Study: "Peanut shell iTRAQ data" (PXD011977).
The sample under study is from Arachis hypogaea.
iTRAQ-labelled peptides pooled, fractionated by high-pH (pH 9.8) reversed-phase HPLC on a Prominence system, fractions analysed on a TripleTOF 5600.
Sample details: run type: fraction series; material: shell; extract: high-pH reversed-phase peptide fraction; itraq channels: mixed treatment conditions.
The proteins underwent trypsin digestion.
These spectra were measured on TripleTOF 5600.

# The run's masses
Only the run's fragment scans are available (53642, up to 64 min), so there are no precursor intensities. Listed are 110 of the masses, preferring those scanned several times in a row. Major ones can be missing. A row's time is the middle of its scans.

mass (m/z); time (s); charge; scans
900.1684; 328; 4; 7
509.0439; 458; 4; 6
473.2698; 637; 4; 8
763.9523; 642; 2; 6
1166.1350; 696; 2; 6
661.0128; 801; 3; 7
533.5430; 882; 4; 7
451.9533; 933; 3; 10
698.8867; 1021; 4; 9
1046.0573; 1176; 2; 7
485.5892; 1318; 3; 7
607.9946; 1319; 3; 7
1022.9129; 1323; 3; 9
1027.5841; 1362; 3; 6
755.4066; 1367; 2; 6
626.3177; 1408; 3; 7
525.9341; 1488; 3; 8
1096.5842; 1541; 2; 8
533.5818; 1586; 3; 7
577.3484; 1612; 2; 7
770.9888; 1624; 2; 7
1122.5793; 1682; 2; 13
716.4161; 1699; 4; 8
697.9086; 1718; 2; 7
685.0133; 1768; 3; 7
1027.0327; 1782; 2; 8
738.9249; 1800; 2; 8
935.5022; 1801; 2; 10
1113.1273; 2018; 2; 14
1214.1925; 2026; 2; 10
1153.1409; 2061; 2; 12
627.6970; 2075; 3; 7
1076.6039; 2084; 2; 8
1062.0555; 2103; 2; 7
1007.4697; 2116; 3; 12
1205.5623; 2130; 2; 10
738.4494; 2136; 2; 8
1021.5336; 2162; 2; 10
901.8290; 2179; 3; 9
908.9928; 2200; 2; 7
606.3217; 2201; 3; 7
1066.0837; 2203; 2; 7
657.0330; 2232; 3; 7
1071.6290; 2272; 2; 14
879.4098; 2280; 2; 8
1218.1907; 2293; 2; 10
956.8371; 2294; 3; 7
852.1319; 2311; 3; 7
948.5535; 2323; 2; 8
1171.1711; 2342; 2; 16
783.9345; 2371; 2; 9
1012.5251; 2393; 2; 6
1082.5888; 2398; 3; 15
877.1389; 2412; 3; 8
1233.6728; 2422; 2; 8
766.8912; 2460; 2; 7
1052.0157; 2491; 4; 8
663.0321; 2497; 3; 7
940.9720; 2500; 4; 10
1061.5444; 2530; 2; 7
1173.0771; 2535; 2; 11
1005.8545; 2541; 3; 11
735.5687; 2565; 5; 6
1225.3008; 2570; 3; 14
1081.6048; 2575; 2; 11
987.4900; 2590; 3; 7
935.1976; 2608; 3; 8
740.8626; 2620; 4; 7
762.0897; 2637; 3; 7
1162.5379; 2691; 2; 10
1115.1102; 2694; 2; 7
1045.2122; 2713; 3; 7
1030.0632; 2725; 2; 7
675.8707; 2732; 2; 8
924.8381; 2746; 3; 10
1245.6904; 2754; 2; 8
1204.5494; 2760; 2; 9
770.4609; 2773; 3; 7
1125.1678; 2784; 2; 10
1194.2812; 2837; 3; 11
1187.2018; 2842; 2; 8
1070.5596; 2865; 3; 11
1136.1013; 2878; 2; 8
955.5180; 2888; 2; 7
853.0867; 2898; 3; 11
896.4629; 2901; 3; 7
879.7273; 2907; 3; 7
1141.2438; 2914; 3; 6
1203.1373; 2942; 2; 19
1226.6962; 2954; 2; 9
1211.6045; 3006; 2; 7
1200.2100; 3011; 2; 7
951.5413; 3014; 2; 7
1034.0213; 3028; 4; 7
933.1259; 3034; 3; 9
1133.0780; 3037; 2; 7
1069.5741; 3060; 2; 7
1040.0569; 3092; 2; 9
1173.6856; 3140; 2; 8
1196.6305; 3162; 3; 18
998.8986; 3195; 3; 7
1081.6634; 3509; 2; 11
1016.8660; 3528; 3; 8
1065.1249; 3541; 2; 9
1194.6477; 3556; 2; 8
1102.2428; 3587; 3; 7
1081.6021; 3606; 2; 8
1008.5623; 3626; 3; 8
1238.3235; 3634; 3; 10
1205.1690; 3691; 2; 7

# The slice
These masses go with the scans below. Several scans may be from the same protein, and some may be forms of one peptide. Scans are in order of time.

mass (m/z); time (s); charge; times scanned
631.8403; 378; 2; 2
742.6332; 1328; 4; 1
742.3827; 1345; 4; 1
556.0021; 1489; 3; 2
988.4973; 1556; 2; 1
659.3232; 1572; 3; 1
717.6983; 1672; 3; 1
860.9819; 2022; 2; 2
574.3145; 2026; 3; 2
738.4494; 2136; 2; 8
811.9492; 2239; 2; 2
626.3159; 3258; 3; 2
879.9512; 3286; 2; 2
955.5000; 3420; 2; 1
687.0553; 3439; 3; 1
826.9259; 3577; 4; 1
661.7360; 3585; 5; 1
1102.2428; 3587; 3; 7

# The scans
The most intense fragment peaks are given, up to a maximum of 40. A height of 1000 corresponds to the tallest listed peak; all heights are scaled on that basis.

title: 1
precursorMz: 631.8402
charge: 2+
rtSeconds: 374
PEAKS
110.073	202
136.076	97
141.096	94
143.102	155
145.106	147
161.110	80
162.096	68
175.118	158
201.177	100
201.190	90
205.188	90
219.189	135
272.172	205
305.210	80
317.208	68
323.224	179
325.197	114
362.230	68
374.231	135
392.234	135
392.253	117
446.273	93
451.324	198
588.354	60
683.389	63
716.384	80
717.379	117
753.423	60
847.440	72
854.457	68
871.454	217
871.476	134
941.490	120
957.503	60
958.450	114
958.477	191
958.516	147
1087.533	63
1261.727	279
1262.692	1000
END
Ion assignments:
- 175.12: y1 +R
- 446.27: y4 +ASI
- 717.38: y7 +AAE
- 871.45: y9 +PG
- 392.25: b1 +[+304.2054]-S
- 957.50: b8-18
- 1262.69: precursor
- 305.21: tag ion
Top hit: [+304.2054]-SPGAAEASIR 90%

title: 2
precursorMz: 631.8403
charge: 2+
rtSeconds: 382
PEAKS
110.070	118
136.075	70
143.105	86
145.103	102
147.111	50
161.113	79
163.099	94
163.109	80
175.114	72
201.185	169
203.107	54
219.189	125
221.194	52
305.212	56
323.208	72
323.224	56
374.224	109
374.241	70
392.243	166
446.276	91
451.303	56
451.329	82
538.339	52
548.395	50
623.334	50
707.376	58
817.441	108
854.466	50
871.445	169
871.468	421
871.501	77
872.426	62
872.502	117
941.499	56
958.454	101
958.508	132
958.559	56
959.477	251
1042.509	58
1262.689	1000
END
The same precursor as scan 1 and at about the same time. Shared peaks include that scan's b1, y4 and y9.
Ion assignments:
- 446.28: y4
- 871.47: y9
- 392.24: b1 +[+304.2054]-S
- 817.44: b6
- 623.33: precursor-17^2
- 305.21: tag ion
Top hit: [+304.2054]-SPGAAEASIR 60%

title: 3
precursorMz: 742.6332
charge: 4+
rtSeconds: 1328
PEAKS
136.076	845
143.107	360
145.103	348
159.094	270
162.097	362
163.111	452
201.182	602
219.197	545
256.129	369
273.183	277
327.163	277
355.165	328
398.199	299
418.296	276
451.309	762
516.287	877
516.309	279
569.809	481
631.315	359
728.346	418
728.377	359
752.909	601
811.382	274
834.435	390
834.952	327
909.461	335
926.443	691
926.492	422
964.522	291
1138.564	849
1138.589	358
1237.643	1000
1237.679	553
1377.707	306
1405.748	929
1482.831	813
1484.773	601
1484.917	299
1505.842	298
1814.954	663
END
Ion assignments:
- 516.29: y4
- 631.32: y5 +N[+0.9840]
- 728.38: y6 +P
- 1138.59: b7
- 569.81: b7^2
- 1237.64: b8 +V
- 1405.75: b10 +PA
- 752.91: b11^2 +V
- 834.44: b12^2 +Y
- 1814.95: b13 +F
- 136.08: immonium Y
Top hit: [+304.2054]-DRNPVHDVPAVYFVQPTPN[+0.9840]NINR 85%

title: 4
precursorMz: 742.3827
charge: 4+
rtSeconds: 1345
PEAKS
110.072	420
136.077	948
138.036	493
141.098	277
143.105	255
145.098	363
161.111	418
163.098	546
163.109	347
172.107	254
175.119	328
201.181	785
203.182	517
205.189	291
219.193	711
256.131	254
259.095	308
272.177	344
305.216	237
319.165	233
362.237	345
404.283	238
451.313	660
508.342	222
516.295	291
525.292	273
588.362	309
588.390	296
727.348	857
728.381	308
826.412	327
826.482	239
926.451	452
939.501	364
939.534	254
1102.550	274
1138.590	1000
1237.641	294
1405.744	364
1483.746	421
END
Against scan 3, this peptide measures about 1.00 Da lighter. Shared peaks include that scan's b7, b8, b10 and y4.
Ion assignments:
- 175.12: y1 +R
- 516.30: y4 +NIN
- 1138.59: b7
- 1237.64: b8 +V
- 1405.74: b10 +PA
- 110.07: immonium H
- 136.08: immonium Y
Top hit: [+304.2054]-DRNPVHDVPAVYFVQPTPNNINR 60%

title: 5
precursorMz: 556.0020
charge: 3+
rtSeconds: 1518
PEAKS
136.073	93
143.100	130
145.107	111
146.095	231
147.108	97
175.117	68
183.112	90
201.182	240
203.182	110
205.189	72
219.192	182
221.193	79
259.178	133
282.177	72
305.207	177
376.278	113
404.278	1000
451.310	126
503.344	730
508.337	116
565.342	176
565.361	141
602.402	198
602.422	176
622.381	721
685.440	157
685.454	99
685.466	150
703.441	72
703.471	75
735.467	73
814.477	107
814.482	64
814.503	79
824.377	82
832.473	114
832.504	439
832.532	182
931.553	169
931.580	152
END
Ion assignments:
- 451.31: y1 +K[+304.2054]
- 508.34: y2 +G
- 565.36: y3 +G
- 622.38: y4 +G
- 735.47: y5 +L
- 404.28: b1 +[+304.2054]-V
- 503.34: b2 +V
- 602.42: b3 +V
- 703.47: b4 +T
- 832.50: b5 +E
- 931.58: b6 +V
- 685.45: b4-18
- 814.50: b5-18
Top hit: [+304.2054]-VVVTEVLGGGK[+304.2054] 99%

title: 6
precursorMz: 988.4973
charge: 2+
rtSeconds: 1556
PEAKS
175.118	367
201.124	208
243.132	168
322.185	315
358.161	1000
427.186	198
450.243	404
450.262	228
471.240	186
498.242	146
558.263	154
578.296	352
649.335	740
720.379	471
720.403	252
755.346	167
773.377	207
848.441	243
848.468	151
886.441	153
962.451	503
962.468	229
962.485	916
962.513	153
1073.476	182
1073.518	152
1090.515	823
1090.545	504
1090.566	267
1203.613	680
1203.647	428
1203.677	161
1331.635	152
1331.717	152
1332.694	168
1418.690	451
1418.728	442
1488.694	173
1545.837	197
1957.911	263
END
Ion assignments:
- 175.12: y1 +R
- 322.19: y2 +F
- 450.24: y3 +Q
- 578.30: y4 +Q
- 649.34: y5 +A
- 720.38: y6 +A
- 848.44: y7 +Q
- 962.49: y8 +N
- 1090.55: y9 +Q
- 1203.61: y10 +L
- 1418.73: y12 +SQ
- 243.13: b2 +IE
- 358.16: b3 +D
- 471.24: b4 +L
- 558.26: b5 +S
- 773.38: b7 +SQ
- 886.44: b8 +L
- 1073.52: y9-17
- 1488.69: y13-17
- 755.35: b7-18
- 201.12: int. LS
Top hit: IEDLSSQLQNQAAQQFR 99%

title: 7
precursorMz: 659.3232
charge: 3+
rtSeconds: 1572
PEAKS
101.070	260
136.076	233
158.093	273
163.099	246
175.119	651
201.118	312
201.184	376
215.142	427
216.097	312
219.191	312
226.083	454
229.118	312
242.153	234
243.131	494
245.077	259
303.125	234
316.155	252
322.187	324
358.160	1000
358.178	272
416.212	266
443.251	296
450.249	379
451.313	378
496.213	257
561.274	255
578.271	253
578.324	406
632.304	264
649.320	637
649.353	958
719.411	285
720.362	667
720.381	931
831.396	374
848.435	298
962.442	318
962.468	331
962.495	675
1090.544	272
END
The same neutral mass as scan 6, at another charge and at about the same time. Recurring here: scan 6's b3, y1, y2, y3, y6, y7, y8 and y9.
Ion assignments:
- 175.12: y1 +R
- 322.19: y2 +F
- 450.25: y3 +Q
- 649.35: y5 +AQ
- 720.38: y6 +A
- 848.44: y7 +Q
- 962.47: y8 +N
- 1090.54: y9 +Q
- 243.13: b2 +IE
- 358.16: b3 +D
- 158.09: y1-17
- 561.27: y4-17
- 632.30: y5-17
- 831.40: y7-17
- 416.21: y7-17^2
- 215.14: a2
- 216.10: int. SQ
- 229.12: int. DL
- 245.08: int. ED
- 101.07: immonium Q
Top hit: IEDLSSQLQNQAAQQFR 99%

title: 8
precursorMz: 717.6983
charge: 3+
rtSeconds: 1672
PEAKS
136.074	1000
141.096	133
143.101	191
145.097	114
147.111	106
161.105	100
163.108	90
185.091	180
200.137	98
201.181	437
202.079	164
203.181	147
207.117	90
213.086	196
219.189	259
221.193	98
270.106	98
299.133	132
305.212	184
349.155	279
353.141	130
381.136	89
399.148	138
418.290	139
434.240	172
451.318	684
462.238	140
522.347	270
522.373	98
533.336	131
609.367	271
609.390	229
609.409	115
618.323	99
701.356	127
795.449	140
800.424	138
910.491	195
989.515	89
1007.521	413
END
Ion assignments:
- 451.32: y1 +K[+304.2054]
- 522.35: y2 +A
- 609.39: y3 +S
- 795.45: y5 +GE
- 910.49: y6 +D
- 1007.52: y7 +P
- 349.16: b3 +FSN
- 462.24: b4 +L
- 989.52: y7-18
- 701.36: b7-18
- 800.42: b8-18
- 207.12: a2
- 434.24: a4
- 185.09: int. PD-28
- 213.09: int. PD
- 136.07: immonium Y
- 305.21: tag ion
Top hit: FSNLIGSVYYPDGESAK[+304.2054] 99%

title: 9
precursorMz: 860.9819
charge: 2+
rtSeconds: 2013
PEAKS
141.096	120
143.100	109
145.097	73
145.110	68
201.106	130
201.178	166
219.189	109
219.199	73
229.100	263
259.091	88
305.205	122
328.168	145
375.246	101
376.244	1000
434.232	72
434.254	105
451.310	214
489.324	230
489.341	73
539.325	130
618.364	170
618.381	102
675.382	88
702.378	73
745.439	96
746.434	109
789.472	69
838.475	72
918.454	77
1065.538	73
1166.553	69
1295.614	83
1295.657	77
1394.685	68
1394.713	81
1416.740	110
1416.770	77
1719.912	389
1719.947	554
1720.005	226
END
Ion assignments:
- 451.31: y1 +K[+304.2054]
- 434.25: b1 +[+304.2054]-E
- 838.48: b5
Top hit: [+304.2054]-EFASVFLGDK[+304.2054] 70%

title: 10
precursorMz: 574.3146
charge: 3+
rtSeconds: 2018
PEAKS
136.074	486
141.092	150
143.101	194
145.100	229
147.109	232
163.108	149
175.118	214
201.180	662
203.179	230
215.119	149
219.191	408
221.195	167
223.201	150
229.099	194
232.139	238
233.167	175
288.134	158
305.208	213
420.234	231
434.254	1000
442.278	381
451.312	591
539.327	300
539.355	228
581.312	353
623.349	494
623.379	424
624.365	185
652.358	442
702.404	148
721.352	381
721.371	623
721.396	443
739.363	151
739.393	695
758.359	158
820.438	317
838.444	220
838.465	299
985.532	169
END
Ion assignments:
- 451.31: y1 +K[+304.2054]
- 623.38: y3 +GD
- 434.25: b1 +[+304.2054]-E
- 652.36: b3 +FA
- 739.39: b4 +S
- 838.47: b5 +V
- 985.53: b6 +F
- 721.37: b4-18
- 820.44: b5-18
- 624.37: a3
Top hit: [+304.2054]-EFASVFLGDK[+304.2054] 99%

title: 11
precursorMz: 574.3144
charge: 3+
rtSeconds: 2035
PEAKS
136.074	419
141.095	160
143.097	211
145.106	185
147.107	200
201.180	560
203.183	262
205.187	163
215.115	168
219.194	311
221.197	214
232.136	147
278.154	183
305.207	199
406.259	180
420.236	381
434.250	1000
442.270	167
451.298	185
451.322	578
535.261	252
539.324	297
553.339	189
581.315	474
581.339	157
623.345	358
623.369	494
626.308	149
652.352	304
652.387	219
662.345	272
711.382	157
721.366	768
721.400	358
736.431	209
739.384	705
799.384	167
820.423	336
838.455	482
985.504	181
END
The same precursor as scan 10 and at about the same time. Shared peaks include that scan's b1, b3, b4, b5, y1 and y3.
Ion assignments:
- 451.32: y1 +K[+304.2054]
- 623.37: y3 +GD
- 736.43: y4 +L
- 442.27: y5^2 +F
- 434.25: b1 +[+304.2054]-E
- 581.32: b2 +F
- 652.35: b3 +A
- 739.38: b4 +S
- 838.46: b5 +V
- 985.50: b6 +F
- 721.37: b4-18
- 406.26: a1
- 553.34: a2
Top hit: [+304.2054]-EFASVFLGDK[+304.2054] 99%

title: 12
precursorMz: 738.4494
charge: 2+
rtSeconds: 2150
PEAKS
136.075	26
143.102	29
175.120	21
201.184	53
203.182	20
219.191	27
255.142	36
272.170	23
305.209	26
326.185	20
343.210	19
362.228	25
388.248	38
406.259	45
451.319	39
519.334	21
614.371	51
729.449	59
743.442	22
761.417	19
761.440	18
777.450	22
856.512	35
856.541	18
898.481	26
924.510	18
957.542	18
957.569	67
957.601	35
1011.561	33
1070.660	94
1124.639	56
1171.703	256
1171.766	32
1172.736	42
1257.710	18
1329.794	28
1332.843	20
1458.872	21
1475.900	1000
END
Ion assignments:
- 175.12: y1 +R
- 272.17: y2 +P
- 343.21: y3 +A
- 743.44: y7
- 856.51: y8 +L
- 957.57: y9 +T
- 1070.66: y10 +L
- 406.26: b1 +[+304.2054]-T
- 519.33: b2 +L
- 255.14: y2-17
- 326.19: y3-17
- 729.45: precursor-18^2
- 1475.90: precursor
- 305.21: tag ion
Top hit: [+304.2054]-TLTLSSLIAPR 50% or [+304.2054]-TITLSSLIAPR 50%
The I/L forms fit the peaks equally well.

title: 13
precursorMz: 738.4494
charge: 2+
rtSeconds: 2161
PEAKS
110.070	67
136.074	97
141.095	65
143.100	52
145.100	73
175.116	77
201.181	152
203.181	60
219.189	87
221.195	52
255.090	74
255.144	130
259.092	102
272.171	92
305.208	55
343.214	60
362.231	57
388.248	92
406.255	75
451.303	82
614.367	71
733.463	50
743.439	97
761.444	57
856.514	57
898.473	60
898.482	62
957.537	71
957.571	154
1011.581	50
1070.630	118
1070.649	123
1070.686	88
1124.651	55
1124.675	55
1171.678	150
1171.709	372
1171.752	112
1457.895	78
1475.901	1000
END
Ion assignments:
- 175.12: y1 +R
- 272.17: y2 +P
- 343.21: y3 +A
- 743.44: y7
- 856.51: y8 +L
- 957.57: y9 +T
- 1070.65: y10 +L
- 406.26: b1 +[+304.2054]-T
- 733.46: b4 +LTL
- 255.14: y2-17
- 1475.90: precursor
- 305.21: tag ion
Top hit: [+304.2054]-TLTLSSLIAPR 50% or [+304.2054]-TITLSSLIAPR 50%
The I/L forms fit the peaks equally well.

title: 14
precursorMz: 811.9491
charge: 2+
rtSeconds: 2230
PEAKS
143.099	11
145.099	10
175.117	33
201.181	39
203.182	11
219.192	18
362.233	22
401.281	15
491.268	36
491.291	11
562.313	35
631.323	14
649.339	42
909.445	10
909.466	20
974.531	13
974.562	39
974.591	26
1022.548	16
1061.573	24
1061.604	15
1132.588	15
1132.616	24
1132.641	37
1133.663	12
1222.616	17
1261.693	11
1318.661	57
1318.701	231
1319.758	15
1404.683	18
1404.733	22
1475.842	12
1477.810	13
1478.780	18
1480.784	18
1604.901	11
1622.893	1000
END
Ion assignments:
- 175.12: y1 +R
- 401.28: y3 +LL
- 974.56: y8
- 1061.60: y9 +S
- 1132.64: y10 +A
- 1261.69: y11 +E
- 362.23: b1 +[+304.2054]-G
- 491.27: b2 +E
- 562.31: b3 +A
- 649.34: b4 +S
- 909.47: b6 +PY
- 1022.55: b7 +L
- 1222.62: b9 +AE
- 631.32: b4-18
- 1622.89: precursor
Top hit: [+304.2054]-GEASPYLAELLR 99%

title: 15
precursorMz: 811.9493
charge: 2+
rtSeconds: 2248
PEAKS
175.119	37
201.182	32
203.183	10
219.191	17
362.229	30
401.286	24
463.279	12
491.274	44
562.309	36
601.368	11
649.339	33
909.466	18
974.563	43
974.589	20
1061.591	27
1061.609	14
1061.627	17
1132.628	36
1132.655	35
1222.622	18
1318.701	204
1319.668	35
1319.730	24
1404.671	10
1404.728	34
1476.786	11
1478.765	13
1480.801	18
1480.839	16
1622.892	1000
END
The same precursor as scan 14 and at about the same time. Recurring here: scan 14's b4, b6, b9, y1, y3, y8, y9 and y10.
Ion assignments:
- 175.12: y1 +R
- 401.29: y3 +LL
- 601.37: y5 +AE
- 974.56: y8 +PYL
- 1061.59: y9 +S
- 1132.63: y10 +A
- 362.23: b1 +[+304.2054]-G
- 491.27: b2 +E
- 562.31: b3 +A
- 649.34: b4 +S
- 909.47: b6 +PY
- 1222.62: b9 +LAE
- 463.28: a2
- 1622.89: precursor
Top hit: [+304.2054]-GEASPYLAELLR 99%

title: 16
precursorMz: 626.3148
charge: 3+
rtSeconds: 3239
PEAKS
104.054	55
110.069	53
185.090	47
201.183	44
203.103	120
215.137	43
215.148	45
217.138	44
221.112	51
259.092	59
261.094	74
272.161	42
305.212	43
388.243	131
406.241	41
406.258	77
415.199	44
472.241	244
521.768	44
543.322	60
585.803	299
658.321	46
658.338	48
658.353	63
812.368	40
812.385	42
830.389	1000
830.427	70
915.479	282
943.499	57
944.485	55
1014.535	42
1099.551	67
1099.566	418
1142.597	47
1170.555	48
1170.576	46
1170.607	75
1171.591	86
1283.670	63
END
Ion assignments:
- 221.11: y2 +TT
- 406.26: b1 +[+304.2054]-T
- 543.32: b2 +H
- 272.16: b2^2
- 658.35: b3 +D
- 830.39: b5 +GD
- 472.24: b6^2 +I
- 521.77: b7^2 +V
- 1099.57: b8 +G
- 1170.61: b9 +A
- 585.80: b9^2
- 1283.67: b10 +I
- 203.10: y2-18
- 812.39: b5-18
- 215.14: int. LT
- 104.05: immonium M
- 110.07: immonium H
- 305.21: tag ion
Top hit: [+304.2054]-THDGDIVGAIMELTT 99%

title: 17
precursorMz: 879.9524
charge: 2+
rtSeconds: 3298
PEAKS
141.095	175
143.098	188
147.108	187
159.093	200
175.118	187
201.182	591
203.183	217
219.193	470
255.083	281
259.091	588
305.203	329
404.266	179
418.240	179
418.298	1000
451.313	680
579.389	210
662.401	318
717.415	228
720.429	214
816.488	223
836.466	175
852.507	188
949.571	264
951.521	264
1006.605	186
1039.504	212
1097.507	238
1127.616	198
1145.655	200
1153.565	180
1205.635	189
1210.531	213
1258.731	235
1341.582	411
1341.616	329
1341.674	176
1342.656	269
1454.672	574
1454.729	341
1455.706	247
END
Ion assignments:
- 175.12: y1 +R
- 662.40: y5
- 1039.50: y8 +MMD
- 1153.57: y9 +N
- 1341.62: y11 +MG
- 418.30: b1 +[+304.2054]-I
- 1097.51: b7
- 418.24: y3-17
- 1454.67: b10-17
Top hit: [+304.2054]-IMGNMMDNLFLR 90%

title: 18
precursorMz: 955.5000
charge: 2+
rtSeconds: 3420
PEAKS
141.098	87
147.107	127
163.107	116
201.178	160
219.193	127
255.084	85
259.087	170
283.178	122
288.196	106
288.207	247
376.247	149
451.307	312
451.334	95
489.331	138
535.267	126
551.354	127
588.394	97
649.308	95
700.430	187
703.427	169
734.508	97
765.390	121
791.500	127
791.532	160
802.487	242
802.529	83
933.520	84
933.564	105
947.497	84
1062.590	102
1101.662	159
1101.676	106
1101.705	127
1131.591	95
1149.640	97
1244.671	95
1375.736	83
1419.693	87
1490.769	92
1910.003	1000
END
Ion assignments:
- 288.21: y2 +LR
- 700.43: y6
- 1375.74: y12
- 1490.77: y13 +D
- 535.27: b2 +[+304.2054]-DD
- 649.31: b3 +N
- 1131.59: y10-17
- 1244.67: y11-17
- 1910.00: precursor
Top hit: [+304.2054]-DDNISFVDLLADLR 90%

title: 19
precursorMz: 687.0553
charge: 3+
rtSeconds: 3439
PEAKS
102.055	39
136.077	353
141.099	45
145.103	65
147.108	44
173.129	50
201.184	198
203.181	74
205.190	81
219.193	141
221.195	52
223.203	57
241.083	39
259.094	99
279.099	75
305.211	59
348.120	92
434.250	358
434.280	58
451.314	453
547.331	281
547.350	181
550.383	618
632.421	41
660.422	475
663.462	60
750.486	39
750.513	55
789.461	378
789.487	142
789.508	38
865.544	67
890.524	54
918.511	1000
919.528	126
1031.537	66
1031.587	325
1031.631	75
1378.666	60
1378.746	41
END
Ion assignments:
- 451.31: y1 +K[+304.2054]
- 550.38: y2 +V
- 663.46: y3 +I
- 750.51: y4 +S
- 865.54: y5 +D
- 434.25: b1 +[+304.2054]-E
- 547.33: b2 +L
- 660.42: b3 +L
- 789.46: b4 +E
- 918.51: b5 +E
- 1031.59: b6 +I
- 632.42: a3
- 102.06: immonium E
- 136.08: immonium Y
- 305.21: tag ion
Top hit: [+304.2054]-ELLEEIYDSIVK[+304.2054] 99%

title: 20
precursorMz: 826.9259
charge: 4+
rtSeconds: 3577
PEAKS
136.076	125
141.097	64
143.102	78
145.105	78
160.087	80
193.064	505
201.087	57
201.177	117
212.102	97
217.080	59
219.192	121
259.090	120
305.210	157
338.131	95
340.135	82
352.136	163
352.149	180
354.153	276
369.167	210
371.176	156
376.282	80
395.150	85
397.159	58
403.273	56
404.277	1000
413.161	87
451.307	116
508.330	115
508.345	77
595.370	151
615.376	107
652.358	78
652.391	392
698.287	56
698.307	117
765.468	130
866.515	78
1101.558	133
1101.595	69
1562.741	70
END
Ion assignments:
- 451.31: y1 +K[+304.2054]
- 508.35: y2 +G
- 595.37: y3 +S
- 652.39: y4 +G
- 765.47: y5 +L
- 866.52: y6 +T
- 404.28: b1 +[+304.2054]-V
- 615.38: b3 +PN
- 1101.56: b7
- 1562.74: b11
- 376.28: a1
- 698.29: int. PNLEED
- 136.08: immonium Y
- 305.21: tag ion
Top hit: [+304.2054]-VPNLEEDFGQEAAEYLSELTLGSGK[+304.2054] 90%

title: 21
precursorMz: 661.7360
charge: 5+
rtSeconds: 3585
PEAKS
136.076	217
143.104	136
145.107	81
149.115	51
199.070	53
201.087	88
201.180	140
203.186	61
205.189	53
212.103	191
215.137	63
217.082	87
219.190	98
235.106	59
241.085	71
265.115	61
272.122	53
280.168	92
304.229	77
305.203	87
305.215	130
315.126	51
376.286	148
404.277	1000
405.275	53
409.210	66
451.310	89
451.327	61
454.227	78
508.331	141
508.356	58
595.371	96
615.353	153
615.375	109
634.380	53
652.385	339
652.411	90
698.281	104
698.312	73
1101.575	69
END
Same neutral mass as scan 20, at another charge and at about the same time. The peaks in common include scan 20's b1, b3, b7, y1, y3 and y4.
Ion assignments:
- 451.31: y1 +K[+304.2054]
- 508.33: y2 +G
- 595.37: y3 +S
- 652.39: y4 +G
- 404.28: b1 +[+304.2054]-V
- 615.38: b3 +PN
- 1101.58: b7
- 634.38: y4-18
- 376.29: a1
- 201.09: int. EA
- 215.14: int. LT
- 272.12: int. EAA
- 315.13: int. GQE
- 454.23: int. PNLE
- 136.08: immonium Y
Top hit: [+304.2054]-VPNLEEDFGQEAAEYLSELTLGSGK[+304.2054] 90%

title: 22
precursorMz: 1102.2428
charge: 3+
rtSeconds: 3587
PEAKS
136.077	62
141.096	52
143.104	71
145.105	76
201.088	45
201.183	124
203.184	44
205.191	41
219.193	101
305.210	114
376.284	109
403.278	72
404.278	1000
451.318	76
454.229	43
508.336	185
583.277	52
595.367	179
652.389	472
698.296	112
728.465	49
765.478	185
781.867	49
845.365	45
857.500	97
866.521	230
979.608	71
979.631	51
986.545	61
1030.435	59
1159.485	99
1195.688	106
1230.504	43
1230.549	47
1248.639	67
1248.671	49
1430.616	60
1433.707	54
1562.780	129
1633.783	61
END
The same neutral mass as scan 20, in a different charge state and at about the same time. The peaks in common include that scan's b1, y1, y2, y3, y4, y5 and y6.
Ion assignments:
- 451.32: y1 +K[+304.2054]
- 508.34: y2 +G
- 595.37: y3 +S
- 652.39: y4 +G
- 765.48: y5 +L
- 866.52: y6 +T
- 979.61: y7 +L
- 1195.69: y9 +SE
- 404.28: b1 +[+304.2054]-V
- 728.47: b4 +PNL
- 857.50: b5 +E
- 986.55: b6 +E
- 1248.64: b8 +DF
- 1433.71: b10 +GQ
- 1562.78: b11 +E
- 1633.78: b12 +A
- 376.28: a1
- 201.09: int. EA
- 454.23: int. PNLE
- 698.30: int. PNLEED
- 136.08: immonium Y
- 305.21: tag ion
Top hit: [+304.2054]-VPNLEEDFGQEAAEYLSELTLGSGK[+304.2054] 99%

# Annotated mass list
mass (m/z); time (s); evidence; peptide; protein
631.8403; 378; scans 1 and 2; [+304.2054]-SPGAAEASIR; Ribonuclease (A0A444ZY78)
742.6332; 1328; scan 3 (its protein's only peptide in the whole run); [+304.2054]-DRNPVHDVPAVYFVQPTPN[+0.9840]NINR; SEC1 family transport protein SLY1 (A0A444ZT86) (rests on one peptide)
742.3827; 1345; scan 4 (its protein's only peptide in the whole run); [+304.2054]-DRNPVHDVPAVYFVQPTPNNINR (uncertain); SEC1 family transport protein SLY1 (A0A444ZT86), if the peptide is right (rests on one peptide)
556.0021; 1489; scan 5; [+304.2054]-VVVTEVLGGGK[+304.2054]; Ribonuclease (A0A444ZY78)
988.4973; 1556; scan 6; IEDLSSQLQNQAAQQFR; NAC-A/B domain-containing protein (A0A444X4F5)
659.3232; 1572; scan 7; IEDLSSQLQNQAAQQFR; NAC-A/B domain-containing protein (A0A444X4F5)
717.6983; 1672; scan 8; FSNLIGSVYYPDGESAK[+304.2054]; Ribonuclease (A0A444ZY78)
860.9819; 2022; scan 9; [+304.2054]-EFASVFLGDK[+304.2054] (uncertain); Ribonuclease (A0A444ZY78), if the peptide is right
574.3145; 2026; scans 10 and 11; [+304.2054]-EFASVFLGDK[+304.2054]; Ribonuclease (A0A444ZY78)
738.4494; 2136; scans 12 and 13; [+304.2054]-TLTLSSLIAPR (I or L uncertain); Ribonuclease (A0A444ZY78)
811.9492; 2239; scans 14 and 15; [+304.2054]-GEASPYLAELLR; Ribonuclease (A0A444ZY78)
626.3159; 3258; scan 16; [+304.2054]-THDGDIVGAIMELTT; NAC-A/B domain-containing protein (A0A444X4F5)
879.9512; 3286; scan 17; [+304.2054]-IMGNMMDNLFLR; SEC7 domain-containing protein (A0A444ZAW5)
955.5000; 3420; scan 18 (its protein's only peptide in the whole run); [+304.2054]-DDNISFVDLLADLR; 3'-5' exonuclease domain-containing protein (A0A444YW04) (rests on one peptide)
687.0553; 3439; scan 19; [+304.2054]-ELLEEIYDSIVK[+304.2054]; SEC7 domain-containing protein (A0A444ZAW5)
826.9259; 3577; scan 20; [+304.2054]-VPNLEEDFGQEAAEYLSELTLGSGK[+304.2054]; Ribonuclease (A0A444ZY78)
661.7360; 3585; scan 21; [+304.2054]-VPNLEEDFGQEAAEYLSELTLGSGK[+304.2054]; Ribonuclease (A0A444ZY78)
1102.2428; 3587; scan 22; [+304.2054]-VPNLEEDFGQEAAEYLSELTLGSGK[+304.2054]; Ribonuclease (A0A444ZY78)

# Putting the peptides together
- Scans 1, 5, 8, 10, 11, 12, 13, 14, 15, 20, 21 and 22: 7 peptides of Ribonuclease (Ahy_B03g063846, A0A444ZY78). These scans cover residues 39-49, 91-100, 122-133, 149-158, 300-316, 731-741 and 853-877 of its 983 residues. Scans 2 and 9 may belong here too.
- Scans 6, 7 and 16: 2 peptides of NAC-A/B domain-containing protein (Ahy_B10g103956, A0A444X4F5). These scans cover residues 138-154 and 213-227 of its 227 residues.
- Scans 17 and 19: 2 peptides of SEC7 domain-containing protein (Ahy_B04g068880, A0A444ZAW5). These scans cover residues 744-755 and 1491-1502 of its 1757 residues.